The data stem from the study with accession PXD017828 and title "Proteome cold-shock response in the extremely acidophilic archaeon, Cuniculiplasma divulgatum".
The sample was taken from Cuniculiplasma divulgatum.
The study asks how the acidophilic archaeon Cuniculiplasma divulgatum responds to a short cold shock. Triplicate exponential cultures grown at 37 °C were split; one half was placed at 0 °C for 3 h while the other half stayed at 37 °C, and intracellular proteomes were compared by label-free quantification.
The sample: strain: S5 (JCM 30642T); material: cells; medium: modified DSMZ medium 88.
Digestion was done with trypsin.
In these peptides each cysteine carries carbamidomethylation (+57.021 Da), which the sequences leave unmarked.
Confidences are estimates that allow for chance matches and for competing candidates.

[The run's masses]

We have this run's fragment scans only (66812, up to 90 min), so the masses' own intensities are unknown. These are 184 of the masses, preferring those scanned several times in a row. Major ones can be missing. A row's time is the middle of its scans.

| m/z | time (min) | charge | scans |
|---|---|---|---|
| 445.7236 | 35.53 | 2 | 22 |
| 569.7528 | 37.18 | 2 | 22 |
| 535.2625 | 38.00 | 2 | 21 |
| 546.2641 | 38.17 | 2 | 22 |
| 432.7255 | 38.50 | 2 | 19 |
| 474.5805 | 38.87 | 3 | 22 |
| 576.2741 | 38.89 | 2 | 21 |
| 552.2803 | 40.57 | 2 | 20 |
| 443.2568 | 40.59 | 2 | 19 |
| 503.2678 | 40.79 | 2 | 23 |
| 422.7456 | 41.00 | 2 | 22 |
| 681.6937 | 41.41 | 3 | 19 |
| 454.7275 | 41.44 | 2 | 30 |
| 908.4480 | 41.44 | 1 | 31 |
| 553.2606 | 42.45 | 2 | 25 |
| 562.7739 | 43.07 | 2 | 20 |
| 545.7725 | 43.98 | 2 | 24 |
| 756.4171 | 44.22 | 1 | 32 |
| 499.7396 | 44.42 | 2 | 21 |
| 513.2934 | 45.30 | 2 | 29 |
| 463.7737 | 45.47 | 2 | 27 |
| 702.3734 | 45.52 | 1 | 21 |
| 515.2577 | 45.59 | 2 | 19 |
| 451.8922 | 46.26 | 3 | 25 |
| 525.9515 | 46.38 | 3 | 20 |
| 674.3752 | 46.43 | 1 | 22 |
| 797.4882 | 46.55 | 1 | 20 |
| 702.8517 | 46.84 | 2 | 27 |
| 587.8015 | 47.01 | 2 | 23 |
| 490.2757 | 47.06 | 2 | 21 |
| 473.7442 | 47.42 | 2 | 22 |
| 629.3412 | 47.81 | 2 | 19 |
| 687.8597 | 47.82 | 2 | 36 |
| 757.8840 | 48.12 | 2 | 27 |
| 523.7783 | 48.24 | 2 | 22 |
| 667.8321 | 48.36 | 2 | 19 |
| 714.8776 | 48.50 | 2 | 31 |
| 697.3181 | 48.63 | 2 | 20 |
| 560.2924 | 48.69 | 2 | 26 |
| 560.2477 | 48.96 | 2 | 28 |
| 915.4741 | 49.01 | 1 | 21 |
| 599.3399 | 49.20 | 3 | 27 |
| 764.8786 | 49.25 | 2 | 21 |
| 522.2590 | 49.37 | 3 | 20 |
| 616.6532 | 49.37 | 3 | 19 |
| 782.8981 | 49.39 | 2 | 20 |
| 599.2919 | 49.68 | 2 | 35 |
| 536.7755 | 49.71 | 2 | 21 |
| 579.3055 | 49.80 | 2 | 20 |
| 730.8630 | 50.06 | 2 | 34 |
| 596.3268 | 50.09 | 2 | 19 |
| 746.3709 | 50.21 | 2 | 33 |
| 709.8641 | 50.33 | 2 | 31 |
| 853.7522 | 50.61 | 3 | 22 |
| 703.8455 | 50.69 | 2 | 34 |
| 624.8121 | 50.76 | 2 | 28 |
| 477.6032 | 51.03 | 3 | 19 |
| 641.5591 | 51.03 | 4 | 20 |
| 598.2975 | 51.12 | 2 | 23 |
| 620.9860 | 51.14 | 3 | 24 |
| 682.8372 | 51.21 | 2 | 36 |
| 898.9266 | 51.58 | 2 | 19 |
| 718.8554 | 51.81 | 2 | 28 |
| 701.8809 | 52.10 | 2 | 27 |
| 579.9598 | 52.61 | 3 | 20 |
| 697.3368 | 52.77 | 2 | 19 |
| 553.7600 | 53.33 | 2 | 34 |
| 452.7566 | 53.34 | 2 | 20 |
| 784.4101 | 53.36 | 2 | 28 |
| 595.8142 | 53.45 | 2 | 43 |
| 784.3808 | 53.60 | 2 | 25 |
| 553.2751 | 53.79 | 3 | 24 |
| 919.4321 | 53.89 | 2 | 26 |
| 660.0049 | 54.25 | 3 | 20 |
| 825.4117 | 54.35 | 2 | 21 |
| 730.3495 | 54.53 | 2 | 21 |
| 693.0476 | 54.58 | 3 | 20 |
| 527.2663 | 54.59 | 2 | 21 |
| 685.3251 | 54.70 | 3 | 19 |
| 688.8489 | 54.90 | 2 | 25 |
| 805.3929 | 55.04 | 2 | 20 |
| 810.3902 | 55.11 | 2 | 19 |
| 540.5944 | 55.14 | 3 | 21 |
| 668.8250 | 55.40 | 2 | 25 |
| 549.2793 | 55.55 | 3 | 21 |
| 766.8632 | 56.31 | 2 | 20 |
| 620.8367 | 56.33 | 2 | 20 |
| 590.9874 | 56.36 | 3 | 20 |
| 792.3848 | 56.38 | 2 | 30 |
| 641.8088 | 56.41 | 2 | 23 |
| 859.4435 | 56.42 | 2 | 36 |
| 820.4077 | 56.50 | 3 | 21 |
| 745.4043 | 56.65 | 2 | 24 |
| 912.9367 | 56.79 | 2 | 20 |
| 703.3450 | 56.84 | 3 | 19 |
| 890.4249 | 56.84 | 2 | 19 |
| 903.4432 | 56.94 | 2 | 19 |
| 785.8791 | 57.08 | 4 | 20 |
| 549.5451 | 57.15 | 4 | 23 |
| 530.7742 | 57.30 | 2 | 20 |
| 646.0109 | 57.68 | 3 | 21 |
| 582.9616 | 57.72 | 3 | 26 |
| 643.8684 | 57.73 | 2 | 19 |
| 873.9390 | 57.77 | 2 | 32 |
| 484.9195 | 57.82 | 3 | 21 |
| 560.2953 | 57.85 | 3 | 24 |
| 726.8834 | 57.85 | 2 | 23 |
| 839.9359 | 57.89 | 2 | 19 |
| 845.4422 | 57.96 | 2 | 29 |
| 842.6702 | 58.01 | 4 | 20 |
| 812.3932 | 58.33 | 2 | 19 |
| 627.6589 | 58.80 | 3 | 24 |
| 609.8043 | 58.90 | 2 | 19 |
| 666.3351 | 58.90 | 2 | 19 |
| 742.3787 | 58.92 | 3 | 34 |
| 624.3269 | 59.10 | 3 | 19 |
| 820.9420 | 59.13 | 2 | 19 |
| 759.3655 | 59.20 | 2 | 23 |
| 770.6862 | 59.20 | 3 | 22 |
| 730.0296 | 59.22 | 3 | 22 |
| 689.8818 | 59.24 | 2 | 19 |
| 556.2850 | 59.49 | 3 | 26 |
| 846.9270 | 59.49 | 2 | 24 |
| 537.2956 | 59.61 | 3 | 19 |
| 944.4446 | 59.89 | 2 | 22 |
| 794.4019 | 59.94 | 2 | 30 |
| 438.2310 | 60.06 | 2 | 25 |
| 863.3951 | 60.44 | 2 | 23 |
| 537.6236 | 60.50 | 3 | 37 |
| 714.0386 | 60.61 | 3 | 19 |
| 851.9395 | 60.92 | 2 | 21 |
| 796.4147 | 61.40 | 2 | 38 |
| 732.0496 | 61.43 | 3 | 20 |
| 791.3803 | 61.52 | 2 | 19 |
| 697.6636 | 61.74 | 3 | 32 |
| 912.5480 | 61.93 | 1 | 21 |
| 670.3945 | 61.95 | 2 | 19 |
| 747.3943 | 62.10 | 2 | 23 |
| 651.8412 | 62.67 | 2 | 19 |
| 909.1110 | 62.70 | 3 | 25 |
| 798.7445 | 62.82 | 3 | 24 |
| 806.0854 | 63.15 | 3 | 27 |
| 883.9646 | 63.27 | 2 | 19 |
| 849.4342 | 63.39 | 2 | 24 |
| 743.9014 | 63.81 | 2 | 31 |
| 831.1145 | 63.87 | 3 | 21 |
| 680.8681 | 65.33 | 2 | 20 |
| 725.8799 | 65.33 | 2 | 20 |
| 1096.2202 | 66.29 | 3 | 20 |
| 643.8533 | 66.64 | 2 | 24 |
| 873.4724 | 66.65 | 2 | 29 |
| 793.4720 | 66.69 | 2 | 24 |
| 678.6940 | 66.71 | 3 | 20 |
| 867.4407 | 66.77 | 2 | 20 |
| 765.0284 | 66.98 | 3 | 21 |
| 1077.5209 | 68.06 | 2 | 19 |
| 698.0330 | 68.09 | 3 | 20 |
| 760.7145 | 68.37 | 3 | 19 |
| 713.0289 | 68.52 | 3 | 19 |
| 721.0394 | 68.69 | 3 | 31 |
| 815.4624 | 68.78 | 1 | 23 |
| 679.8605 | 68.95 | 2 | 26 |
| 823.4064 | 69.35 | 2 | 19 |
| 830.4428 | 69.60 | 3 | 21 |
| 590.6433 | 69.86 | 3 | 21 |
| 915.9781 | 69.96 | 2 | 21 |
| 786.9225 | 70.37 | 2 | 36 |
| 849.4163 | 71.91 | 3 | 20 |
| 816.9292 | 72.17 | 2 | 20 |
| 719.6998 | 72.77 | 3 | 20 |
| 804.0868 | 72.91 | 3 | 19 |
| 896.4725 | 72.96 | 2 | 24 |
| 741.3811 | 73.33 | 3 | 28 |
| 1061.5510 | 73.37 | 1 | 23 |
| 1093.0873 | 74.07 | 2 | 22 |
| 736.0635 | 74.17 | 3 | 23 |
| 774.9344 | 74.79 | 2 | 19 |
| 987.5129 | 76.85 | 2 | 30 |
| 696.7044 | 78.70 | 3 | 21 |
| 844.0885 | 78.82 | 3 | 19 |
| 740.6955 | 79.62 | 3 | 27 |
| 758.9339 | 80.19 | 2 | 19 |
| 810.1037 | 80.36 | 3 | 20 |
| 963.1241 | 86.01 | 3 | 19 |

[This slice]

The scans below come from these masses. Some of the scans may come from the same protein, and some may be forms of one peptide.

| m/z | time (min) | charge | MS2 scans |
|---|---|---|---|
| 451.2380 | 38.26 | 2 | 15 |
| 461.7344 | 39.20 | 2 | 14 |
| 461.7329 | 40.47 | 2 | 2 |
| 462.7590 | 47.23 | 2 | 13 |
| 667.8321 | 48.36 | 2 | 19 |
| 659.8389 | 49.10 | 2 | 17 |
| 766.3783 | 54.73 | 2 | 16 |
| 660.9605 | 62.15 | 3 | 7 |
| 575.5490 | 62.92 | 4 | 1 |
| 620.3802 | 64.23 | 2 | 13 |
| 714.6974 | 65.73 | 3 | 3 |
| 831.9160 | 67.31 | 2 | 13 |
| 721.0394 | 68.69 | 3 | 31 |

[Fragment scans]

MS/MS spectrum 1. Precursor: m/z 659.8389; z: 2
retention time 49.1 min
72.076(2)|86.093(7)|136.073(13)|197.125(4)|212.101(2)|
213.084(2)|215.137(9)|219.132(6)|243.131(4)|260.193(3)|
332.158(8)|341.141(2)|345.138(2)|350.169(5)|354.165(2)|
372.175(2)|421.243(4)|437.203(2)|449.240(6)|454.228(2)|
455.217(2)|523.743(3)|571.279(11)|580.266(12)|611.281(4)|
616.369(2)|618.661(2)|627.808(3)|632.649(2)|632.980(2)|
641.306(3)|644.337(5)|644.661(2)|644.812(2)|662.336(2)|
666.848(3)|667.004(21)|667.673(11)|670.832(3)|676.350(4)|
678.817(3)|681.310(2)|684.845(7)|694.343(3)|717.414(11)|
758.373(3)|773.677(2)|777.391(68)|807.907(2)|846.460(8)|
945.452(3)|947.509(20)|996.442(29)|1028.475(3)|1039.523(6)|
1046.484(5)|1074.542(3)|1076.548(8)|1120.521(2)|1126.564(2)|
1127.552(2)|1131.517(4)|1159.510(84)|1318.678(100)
Rank 1: ELETETNEILK
Probability: 0.90
Ion assignments: 215.137: a2 | 243.131: b2 | 260.193: y2 | 354.165: b3-H2O | 372.175: b3 | 455.217: b4-H2O | 616.369: y5 | 717.414: y6 | 846.460: y7 | 947.509: y8 | 1076.548: y9 | 1318.678: prec

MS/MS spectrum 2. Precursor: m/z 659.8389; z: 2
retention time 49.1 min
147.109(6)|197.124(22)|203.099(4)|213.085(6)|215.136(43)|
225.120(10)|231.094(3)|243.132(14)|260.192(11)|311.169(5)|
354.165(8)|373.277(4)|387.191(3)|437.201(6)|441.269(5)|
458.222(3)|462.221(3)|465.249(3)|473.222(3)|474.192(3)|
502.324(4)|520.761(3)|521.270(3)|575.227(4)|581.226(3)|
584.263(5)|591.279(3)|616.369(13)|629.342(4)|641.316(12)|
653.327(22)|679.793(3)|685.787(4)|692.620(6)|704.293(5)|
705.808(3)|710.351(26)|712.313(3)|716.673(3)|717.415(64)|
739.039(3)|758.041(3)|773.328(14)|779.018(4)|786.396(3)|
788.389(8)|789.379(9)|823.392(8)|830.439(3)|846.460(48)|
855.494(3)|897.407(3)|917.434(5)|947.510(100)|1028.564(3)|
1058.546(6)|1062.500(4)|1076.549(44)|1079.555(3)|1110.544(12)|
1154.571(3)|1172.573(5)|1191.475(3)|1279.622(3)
Same precursor as scan 1 and at about the same time. Recurring here: that scan's b2, y2, y5, y6, y7, y8 and y9.
Rank 1: ELETETNEILK
Probability: 0.99
Ion assignments: 215.136: a2 | 225.120: b2-H2O | 243.132: b2 | 260.192: y2 | 354.165: b3-H2O | 373.277: y3 | 458.222: internal TNEI | 465.249: y8-H2O^2+ | 473.222: b4 | 502.324: y4 | 584.263: b5-H2O | 616.369: y5 | 717.415: y6 | 846.460: y7 | 947.510: y8 | 1058.546: y9-H2O | 1076.549: y9 | 1154.571: b10-H2O | 1172.573: b10

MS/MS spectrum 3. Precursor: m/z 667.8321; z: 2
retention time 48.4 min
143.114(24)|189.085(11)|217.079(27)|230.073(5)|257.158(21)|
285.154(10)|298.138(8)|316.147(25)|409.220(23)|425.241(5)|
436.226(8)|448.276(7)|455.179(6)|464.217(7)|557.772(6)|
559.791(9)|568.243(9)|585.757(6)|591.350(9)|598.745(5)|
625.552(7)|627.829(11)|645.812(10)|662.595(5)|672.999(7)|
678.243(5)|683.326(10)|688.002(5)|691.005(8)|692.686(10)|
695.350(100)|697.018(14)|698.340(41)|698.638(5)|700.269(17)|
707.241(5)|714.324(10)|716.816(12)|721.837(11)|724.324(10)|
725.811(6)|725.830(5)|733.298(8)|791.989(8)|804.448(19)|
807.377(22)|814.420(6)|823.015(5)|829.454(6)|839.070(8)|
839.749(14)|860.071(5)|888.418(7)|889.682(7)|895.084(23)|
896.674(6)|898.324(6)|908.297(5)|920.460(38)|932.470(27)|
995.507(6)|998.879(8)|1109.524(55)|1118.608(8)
Rank 1: SEVVIDETDLSK
Probability: 0.90
Ion assignments: 189.085: a2 | 217.079: b2 | 298.138: b3-H2O | 316.147: b3 | 559.791: y10^2+ | 807.377: y7 | 920.460: y8 | 1118.608: y10

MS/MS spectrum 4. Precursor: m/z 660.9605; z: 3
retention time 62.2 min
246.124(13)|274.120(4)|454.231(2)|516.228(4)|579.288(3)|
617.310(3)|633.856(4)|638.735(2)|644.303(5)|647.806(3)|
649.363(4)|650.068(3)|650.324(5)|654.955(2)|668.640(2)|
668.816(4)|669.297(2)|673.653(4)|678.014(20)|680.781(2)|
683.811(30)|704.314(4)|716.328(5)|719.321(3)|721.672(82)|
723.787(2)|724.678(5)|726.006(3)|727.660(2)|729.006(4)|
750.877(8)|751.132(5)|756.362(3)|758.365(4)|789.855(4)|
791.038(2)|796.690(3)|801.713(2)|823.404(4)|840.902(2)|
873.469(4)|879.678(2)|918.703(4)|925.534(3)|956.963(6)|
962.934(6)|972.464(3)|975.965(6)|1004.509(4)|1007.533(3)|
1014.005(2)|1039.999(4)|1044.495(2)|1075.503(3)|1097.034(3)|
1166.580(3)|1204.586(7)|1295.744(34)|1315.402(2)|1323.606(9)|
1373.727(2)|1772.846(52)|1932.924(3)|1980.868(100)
Rank 1: CIEGDAMGDAYEHILMR
Probability: 0.60
Ion assignments: 246.124: a2 | 274.120: b2 | 654.955: prec-H2O^3+ | 789.855: y14^2+ | 1204.586: y10 | 1980.868: prec

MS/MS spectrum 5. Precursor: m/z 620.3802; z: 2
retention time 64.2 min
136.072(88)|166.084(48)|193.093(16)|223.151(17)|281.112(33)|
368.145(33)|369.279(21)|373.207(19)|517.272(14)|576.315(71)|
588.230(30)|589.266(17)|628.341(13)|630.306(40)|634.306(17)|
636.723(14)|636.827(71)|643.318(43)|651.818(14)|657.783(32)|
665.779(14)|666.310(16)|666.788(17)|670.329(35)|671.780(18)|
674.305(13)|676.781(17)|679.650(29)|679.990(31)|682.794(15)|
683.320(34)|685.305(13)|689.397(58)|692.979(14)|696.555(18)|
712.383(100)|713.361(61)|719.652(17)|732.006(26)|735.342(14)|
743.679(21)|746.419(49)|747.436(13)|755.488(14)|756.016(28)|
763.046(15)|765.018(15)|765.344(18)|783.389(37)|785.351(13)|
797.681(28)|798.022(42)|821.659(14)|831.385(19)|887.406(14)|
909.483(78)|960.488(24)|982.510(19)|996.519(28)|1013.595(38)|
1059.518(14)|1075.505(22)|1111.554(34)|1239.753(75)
Rank 1: LLDSVILLPEK
Probability: 0.60
Ion assignments: 373.207: y3 | 1013.595: y9 | 1239.753: prec

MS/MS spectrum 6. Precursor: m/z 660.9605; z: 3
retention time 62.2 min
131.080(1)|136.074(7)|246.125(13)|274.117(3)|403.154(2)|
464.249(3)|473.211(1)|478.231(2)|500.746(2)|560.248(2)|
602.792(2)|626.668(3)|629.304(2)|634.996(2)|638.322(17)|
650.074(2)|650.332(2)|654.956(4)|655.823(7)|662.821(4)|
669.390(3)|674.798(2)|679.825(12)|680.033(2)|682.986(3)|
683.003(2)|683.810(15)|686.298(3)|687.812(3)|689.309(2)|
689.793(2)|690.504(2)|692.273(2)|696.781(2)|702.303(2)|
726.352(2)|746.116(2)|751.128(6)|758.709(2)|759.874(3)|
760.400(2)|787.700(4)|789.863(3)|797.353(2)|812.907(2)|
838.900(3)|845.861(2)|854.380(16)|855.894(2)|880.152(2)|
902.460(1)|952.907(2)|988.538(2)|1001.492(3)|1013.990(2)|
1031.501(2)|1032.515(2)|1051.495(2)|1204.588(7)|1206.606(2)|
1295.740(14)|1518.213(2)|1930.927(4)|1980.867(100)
Rank 1: CIEGDAMGDAYEHILMR
Probability: 0.90
Ion assignments: 136.074: imm(Y) | 246.125: a2 | 274.117: b2 | 602.792: y10^2+ | 654.956: prec-H2O^3+ | 669.390: y5 | 789.863: y14^2+ | 845.861: y15-NH3^2+ | 854.380: y15^2+ | 1032.515: y8 | 1204.588: y10 | 1980.867: prec

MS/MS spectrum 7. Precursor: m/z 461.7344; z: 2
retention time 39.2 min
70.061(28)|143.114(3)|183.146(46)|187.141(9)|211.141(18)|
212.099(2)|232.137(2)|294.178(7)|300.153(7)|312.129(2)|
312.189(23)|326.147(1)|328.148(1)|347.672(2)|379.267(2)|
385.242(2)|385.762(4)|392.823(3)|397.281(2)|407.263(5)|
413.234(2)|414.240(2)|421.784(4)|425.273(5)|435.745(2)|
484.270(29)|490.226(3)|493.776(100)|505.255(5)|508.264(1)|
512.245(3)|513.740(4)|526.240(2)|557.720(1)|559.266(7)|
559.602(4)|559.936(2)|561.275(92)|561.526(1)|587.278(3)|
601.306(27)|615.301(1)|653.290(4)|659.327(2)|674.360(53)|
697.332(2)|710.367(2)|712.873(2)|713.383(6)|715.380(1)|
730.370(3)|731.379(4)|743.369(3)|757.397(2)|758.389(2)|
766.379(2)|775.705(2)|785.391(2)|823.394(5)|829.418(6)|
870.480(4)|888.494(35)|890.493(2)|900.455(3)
Rank 1: VGLYGEER
Probability: 0.90
Ion assignments: 490.226: y4 | 601.306: b6-H2O | 653.290: y5 | 766.379: y6 | 823.394: y7

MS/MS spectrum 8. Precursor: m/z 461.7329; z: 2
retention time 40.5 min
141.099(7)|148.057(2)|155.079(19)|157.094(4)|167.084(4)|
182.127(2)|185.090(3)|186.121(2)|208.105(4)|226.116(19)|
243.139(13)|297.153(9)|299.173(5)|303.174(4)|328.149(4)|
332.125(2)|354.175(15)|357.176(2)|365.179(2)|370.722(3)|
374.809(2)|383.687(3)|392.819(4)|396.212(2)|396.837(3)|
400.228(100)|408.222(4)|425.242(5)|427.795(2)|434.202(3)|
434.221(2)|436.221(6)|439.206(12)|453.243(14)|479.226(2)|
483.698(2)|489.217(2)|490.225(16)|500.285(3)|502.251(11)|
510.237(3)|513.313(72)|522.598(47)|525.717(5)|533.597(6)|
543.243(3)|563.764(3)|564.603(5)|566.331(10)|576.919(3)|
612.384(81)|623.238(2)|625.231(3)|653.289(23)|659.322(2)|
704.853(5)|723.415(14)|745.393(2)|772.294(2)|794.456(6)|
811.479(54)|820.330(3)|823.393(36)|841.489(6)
The same precursor as scan 7. The peaks in common include scan 7's y4, y5 and y7.
Rank 1: VGLYGEER
Probability: 0.90
Ion assignments: 157.094: b2 | 383.687: y6^2+ | 490.225: y4 | 653.289: y5 | 823.393: y7

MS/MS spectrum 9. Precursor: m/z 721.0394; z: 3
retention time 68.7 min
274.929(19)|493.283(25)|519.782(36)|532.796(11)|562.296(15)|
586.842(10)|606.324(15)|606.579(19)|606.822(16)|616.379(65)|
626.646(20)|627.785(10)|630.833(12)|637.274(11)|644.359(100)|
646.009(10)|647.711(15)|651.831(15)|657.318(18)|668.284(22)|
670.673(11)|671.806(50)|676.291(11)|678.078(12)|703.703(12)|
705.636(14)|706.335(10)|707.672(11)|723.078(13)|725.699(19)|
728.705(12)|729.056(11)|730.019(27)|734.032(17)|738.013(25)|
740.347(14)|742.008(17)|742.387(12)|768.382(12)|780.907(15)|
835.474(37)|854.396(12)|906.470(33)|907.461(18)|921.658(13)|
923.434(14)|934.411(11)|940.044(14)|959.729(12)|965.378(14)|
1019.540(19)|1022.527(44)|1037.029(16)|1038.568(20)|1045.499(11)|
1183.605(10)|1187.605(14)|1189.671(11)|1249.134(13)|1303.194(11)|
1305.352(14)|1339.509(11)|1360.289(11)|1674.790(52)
Rank 1: IHELIDLGMTPQEAIDLPR
Probability: 0.60
Ion assignments: 493.283: b4 | 519.782: y9^2+ | 562.296: b10^2+ | 1022.527: b9 | 1038.568: y9

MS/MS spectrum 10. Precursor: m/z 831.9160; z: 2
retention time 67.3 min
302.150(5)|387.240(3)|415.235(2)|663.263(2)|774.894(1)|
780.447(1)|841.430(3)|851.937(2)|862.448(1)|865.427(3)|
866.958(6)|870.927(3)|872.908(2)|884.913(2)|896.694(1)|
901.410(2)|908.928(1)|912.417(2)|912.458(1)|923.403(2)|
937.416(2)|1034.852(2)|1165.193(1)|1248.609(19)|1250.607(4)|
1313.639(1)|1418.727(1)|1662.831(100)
Rank 1: IMGLPDQMEMGTLVK
Probability: 0.60
Ion assignments: 302.150: b3 | 387.240: a4 | 415.235: b4 | 1248.609: y11 | 1418.727: y13 | 1662.831: prec

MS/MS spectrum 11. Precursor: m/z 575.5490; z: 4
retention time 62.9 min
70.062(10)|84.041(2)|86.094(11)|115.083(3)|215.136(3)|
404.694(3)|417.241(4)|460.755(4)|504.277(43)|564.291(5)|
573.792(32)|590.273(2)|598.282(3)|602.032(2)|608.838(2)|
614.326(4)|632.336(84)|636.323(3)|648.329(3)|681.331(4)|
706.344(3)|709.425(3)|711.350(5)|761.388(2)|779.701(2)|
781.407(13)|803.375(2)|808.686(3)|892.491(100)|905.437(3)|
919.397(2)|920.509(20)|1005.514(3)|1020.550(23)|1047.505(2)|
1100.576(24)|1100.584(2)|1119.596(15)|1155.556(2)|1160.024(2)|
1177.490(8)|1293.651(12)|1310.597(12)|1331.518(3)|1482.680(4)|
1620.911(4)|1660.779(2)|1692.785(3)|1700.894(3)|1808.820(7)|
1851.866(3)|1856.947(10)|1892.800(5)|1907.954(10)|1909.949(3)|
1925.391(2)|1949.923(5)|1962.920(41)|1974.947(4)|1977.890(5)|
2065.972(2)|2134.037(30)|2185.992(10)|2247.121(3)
Rank 1: no confident match

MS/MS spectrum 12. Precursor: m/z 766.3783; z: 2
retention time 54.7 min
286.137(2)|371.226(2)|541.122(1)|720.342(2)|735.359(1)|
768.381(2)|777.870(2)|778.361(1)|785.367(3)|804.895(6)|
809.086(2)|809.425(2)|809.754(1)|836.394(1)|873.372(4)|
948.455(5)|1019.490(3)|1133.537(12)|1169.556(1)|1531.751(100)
Rank 1: LDGINADLSEVEEK
Probability: 0.90
Ion assignments: 286.137: b3 | 720.342: y6 | 948.455: y8 | 1019.490: y9 | 1133.537: y10 | 1531.751: prec

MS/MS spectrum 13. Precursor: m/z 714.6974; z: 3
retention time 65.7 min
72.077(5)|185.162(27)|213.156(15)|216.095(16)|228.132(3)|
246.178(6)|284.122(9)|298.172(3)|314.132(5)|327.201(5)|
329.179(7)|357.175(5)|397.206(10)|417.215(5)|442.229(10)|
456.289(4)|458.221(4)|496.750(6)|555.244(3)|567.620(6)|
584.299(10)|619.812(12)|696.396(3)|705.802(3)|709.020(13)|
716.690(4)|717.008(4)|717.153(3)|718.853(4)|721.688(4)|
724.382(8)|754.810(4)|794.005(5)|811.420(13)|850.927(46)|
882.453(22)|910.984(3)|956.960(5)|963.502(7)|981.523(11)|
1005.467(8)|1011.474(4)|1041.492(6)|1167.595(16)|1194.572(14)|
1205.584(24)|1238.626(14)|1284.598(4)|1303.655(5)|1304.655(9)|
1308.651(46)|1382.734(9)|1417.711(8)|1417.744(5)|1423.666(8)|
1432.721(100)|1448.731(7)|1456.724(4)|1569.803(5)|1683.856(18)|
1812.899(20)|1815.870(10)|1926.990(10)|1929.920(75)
Rank 1: VINDPGELVSIFHASDSDVK
Probability: 0.90
Ion assignments: 185.162: a2 | 213.156: b2 | 246.178: y2 | 284.122: internal PGE | 327.201: b3 | 397.206: internal PGEL | 442.229: b4 | 709.020: prec-NH3^3+ | 850.927: y16^2+ | 956.960: y18-NH3^2+ | 1005.467: y9 | 1205.584: y11 | 1304.655: y12 | 1417.744: y13 | 1815.870: y17 | 1929.920: y18
Probable second peptide in the scan: TNLENLFAAGEVASGLHGANR, 3+, precursor 714.36. Ions: 329.179: b3 | 458.221: b4 | 724.382: y7 | 811.420: y8 | 882.453: y9 | 981.523: y10 | 1238.626: y13 | 1456.724: y15 | 1569.803: y16 | 1683.856: y17 | 1812.899: y18

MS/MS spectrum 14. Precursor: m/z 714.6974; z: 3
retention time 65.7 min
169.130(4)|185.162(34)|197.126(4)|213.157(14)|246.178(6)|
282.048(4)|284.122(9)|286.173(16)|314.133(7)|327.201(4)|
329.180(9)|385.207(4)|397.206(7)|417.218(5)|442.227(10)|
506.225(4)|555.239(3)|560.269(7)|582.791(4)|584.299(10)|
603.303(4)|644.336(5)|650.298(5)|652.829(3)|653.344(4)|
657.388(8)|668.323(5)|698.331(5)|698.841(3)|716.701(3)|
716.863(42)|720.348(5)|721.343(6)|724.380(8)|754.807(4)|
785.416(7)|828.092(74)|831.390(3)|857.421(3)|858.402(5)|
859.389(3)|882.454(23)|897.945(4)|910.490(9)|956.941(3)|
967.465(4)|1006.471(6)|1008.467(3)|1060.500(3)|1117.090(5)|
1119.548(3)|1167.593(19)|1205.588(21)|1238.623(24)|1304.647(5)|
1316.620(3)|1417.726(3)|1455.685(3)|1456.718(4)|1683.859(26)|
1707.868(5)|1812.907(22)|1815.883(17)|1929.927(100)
Same precursor as scan 13 and at about the same time. The peaks in common include that scan's b3, b4, y2, y11, y12, y13, y17 and y18.
Rank 1: VINDPGELVSIFHASDSDVK
Probability: 0.99
Ion assignments: 185.162: a2 | 213.157: b2 | 246.178: y2 | 284.122: internal PGE | 327.201: b3 | 397.206: internal PGEL | 442.227: b4 | 603.303: y11^2+ | 650.298: y6 | 652.829: y12^2+ | 721.343: y7 | 858.402: y8 | 956.941: y18-NH3^2+ | 1205.588: y11 | 1304.647: y12 | 1417.726: y13 | 1815.883: y17 | 1929.927: y18

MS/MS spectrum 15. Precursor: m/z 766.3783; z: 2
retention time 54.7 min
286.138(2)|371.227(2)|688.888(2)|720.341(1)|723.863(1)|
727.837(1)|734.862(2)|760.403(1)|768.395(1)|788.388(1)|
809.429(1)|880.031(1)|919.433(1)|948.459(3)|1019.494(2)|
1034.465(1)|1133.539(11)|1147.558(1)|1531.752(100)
The same precursor as scan 12 and at about the same time. Shared peaks include scan 12's b3, y6, y8, y9 and y10.
Rank 1: LDGINADLSEVEEK
Probability: 0.90
Ion assignments: 286.138: b3 | 720.341: y6 | 948.459: y8 | 1019.494: y9 | 1133.539: y10 | 1531.752: prec

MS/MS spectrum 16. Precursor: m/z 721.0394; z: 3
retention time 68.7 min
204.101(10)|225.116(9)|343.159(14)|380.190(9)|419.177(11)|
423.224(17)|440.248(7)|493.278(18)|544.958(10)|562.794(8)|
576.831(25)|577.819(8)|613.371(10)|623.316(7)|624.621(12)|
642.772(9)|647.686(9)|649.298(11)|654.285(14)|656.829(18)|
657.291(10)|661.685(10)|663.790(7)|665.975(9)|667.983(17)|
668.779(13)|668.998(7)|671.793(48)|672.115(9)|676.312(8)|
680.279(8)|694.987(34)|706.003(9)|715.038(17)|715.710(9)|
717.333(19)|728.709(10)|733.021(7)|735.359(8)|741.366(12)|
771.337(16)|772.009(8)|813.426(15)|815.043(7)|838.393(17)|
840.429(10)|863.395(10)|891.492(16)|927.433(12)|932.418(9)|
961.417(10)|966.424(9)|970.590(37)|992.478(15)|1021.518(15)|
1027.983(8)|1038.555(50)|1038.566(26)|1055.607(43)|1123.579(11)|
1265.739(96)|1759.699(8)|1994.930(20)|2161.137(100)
Rank 1: IHELIDLGMTPQEAIDLPR
Probability: 0.90
Ion assignments: 380.190: b3 | 493.278: b4 | 613.371: y5 | 715.038: prec-H2O^3+ | 891.492: b8 | 1021.518: y9-NH3 | 1038.555: y9 | 1123.579: b10 | 2161.137: prec

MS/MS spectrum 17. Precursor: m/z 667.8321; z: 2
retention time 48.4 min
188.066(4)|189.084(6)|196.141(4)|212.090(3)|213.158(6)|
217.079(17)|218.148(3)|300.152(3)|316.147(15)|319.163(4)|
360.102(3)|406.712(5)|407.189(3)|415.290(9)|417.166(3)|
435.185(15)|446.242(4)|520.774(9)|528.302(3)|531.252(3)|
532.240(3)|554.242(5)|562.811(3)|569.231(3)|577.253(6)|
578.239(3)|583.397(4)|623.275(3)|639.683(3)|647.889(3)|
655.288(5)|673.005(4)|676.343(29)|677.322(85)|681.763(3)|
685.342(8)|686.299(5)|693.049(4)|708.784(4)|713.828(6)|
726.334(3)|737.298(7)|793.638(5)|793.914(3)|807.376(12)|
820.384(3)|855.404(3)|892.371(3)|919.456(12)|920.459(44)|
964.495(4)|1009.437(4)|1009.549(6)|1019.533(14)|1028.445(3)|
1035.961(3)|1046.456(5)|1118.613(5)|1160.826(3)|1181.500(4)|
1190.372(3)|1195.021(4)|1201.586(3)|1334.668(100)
The same precursor as scan 3 and at about the same time. The peaks in common include that scan's b2, b3, y7, y8 and y10.
Rank 1: SEVVIDETDLSK
Probability: 0.90
Ion assignments: 189.084: a2 | 217.079: b2 | 316.147: b3 | 528.302: b5 | 807.376: y7 | 855.404: b8-H2O | 920.459: y8 | 1019.533: y9 | 1118.613: y10 | 1334.668: prec

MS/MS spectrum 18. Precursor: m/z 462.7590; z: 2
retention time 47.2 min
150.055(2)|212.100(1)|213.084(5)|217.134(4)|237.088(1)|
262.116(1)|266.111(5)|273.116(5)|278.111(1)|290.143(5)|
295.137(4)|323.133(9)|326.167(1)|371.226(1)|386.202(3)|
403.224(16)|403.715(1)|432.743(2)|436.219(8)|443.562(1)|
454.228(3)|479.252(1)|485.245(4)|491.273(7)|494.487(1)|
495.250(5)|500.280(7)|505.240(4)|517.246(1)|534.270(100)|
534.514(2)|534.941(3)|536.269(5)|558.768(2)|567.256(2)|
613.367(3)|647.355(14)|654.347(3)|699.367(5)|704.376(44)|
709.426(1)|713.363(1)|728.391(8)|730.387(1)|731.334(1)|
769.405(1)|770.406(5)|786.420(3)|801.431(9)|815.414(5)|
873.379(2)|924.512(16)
Rank 1: VPDIPEVR
Probability: 0.90
Ion assignments: 386.202: y3-NH3 | 403.224: y3 | 500.280: y4 | 613.367: y5 | 728.391: y6 | 924.512: prec

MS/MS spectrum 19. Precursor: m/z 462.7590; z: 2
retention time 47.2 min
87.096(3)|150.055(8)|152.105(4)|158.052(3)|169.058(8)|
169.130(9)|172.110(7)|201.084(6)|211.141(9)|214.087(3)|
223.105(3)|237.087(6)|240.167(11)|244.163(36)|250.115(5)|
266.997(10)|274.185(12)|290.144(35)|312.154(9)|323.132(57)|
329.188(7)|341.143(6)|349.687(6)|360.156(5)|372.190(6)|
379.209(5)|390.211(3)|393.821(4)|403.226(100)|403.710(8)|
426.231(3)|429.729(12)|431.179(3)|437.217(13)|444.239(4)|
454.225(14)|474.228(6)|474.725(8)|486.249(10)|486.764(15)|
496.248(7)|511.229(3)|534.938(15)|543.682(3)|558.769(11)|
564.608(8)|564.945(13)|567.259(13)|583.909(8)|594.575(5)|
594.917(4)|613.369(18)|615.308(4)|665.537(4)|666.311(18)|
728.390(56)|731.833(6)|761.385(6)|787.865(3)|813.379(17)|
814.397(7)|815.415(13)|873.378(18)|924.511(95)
The same precursor as scan 18 and at about the same time. Recurring here: scan 18's y3, y5 and y6.
Rank 1: VPDIPEVR
Probability: 0.95
Ion assignments: 169.130: a2 | 274.185: y2 | 312.154: b3 | 403.226: y3 | 613.369: y5 | 728.390: y6 | 924.511: prec

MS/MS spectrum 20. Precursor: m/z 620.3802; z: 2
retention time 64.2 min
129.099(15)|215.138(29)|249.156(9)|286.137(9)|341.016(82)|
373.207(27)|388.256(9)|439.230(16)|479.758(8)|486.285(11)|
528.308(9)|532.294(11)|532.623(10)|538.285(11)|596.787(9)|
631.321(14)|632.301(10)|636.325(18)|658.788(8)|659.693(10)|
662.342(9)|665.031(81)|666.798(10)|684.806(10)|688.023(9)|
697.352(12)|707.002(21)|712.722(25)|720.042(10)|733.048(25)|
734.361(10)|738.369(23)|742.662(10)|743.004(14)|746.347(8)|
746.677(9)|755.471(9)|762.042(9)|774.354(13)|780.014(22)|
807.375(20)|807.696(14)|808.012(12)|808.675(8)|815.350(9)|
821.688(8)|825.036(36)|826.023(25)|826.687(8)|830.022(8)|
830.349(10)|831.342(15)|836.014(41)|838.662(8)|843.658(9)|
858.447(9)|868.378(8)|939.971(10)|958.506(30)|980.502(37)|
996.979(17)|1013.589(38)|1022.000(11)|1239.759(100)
Rank 1: LLDSVILLPEK
Probability: 0.90
Ion assignments: 373.207: y3 | 486.285: y4 | 528.308: b5 | 1013.589: y9 | 1239.759: prec

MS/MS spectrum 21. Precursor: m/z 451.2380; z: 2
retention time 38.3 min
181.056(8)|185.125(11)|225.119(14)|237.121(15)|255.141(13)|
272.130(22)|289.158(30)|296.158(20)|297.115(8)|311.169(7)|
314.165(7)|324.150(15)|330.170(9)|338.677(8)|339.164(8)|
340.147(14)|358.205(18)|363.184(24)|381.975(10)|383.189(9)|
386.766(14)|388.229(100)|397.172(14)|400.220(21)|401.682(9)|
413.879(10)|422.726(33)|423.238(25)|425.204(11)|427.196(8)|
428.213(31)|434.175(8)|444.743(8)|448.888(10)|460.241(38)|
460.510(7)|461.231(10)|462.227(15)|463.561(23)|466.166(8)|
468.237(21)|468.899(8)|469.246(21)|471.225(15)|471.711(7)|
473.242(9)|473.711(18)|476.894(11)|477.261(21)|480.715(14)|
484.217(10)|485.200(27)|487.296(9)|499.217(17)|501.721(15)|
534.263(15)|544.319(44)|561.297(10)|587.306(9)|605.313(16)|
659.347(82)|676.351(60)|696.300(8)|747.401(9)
Rank 1: ELDGVVNR
Probability: 0.99
Ion assignments: 225.119: b2-H2O | 289.158: y2 | 330.170: a3 | 340.147: b3-H2O | 388.229: y3 | 397.172: b4-H2O | 487.296: y4 | 544.319: y5 | 659.347: y6

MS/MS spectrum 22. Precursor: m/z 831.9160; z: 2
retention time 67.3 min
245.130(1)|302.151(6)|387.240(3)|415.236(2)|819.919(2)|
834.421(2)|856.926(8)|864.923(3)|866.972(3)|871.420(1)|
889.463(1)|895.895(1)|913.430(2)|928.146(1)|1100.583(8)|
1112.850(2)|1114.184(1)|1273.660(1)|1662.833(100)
Rank 1: IMGLPDQMEMGTLVK
Probability: 0.60
Ion assignments: 245.130: b2 | 302.151: b3 | 387.240: a4 | 415.236: b4 | 1662.833: prec

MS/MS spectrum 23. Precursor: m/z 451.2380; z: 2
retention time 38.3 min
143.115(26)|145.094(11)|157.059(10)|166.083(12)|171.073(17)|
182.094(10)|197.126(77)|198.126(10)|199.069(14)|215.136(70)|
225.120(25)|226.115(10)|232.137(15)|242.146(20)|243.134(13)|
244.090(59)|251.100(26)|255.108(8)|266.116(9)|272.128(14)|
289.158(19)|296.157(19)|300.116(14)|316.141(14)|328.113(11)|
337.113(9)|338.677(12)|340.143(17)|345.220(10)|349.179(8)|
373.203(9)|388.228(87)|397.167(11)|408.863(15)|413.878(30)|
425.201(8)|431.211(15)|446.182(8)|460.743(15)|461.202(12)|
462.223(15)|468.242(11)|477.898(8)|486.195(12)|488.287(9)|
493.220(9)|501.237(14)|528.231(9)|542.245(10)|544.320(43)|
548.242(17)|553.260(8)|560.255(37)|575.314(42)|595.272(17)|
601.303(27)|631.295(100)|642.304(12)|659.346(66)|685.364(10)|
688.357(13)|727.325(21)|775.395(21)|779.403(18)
The same precursor as scan 21 and at about the same time. Recurring here: scan 21's y2, y3, y5 and y6.
Rank 1: ELDGVVNR
Probability: 0.95
Ion assignments: 215.136: a2 | 225.120: b2-H2O | 243.134: b2 | 289.158: y2 | 388.228: y3 | 397.167: b4-H2O | 544.320: y5 | 659.346: y6

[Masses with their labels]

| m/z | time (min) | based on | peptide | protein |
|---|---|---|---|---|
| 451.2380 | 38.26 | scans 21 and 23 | ELDGVVNR | site-specific DNA-methyltransferase (adenine-specific) (A0A1N5VP75) |
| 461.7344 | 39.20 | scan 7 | VGLYGEER | site-specific DNA-methyltransferase (adenine-specific) (A0A1N5VP75) |
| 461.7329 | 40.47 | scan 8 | VGLYGEER | site-specific DNA-methyltransferase (adenine-specific) (A0A1N5VP75) |
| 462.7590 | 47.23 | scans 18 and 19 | VPDIPEVR | Ala-tRNA(Pro) hydrolase (A0A1N5VNL2) |
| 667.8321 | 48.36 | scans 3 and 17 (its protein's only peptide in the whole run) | SEVVIDETDLSK | Gamma-glutamyltransferase (A0A1N5TZ91) (rests on one peptide) |
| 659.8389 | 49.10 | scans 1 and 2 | ELETETNEILK | Ala-tRNA(Pro) hydrolase (A0A1N5VNL2) |
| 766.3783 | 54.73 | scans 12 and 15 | LDGINADLSEVEEK | site-specific DNA-methyltransferase (adenine-specific) (A0A1N5VP75) |
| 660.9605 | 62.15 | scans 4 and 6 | CIEGDAMGDAYEHILMR | site-specific DNA-methyltransferase (adenine-specific) (A0A1N5VP75) |
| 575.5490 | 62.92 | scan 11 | unlabelled | - |
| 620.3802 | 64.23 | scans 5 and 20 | LLDSVILLPEK | site-specific DNA-methyltransferase (adenine-specific) (A0A1N5VP75) |
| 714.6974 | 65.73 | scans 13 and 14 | VINDPGELVSIFHASDSDVK | ArsR family transcriptional regulator (A0A1N5V764) |
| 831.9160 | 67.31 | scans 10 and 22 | IMGLPDQMEMGTLVK (uncertain) | Ala-tRNA(Pro) hydrolase (A0A1N5VNL2), if the peptide is right |
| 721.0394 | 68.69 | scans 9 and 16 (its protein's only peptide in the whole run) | IHELIDLGMTPQEAIDLPR | Gamma-glutamyltransferase (A0A1N5TZ91) (rests on one peptide) |

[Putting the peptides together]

- Scans 1, 2, 18 and 19: 2 peptides of Ala-tRNA(Pro) hydrolase (CSP5_1451, A0A1N5VNL2). These scans cover residues 145-155 and 184-191 of its 237 residues. Scans 10 and 22 may belong here too.
- Scans 3, 16 and 17: 2 peptides of Gamma-glutamyltransferase (CSP5_0736, A0A1N5TZ91). These scans cover residues 215-226 and 424-442 of its 516 residues. Scan 9 may belong here too.
- Scans 6, 7, 8, 12, 15, 20, 21 and 23: 5 peptides of site-specific DNA-methyltransferase (adenine-specific) (CSP5_1437, A0A1N5VP75). These scans cover residues 116-123, 155-171, 234-241, 364-374 and 482-495 of its 507 residues. Scans 4 and 5 may belong here too.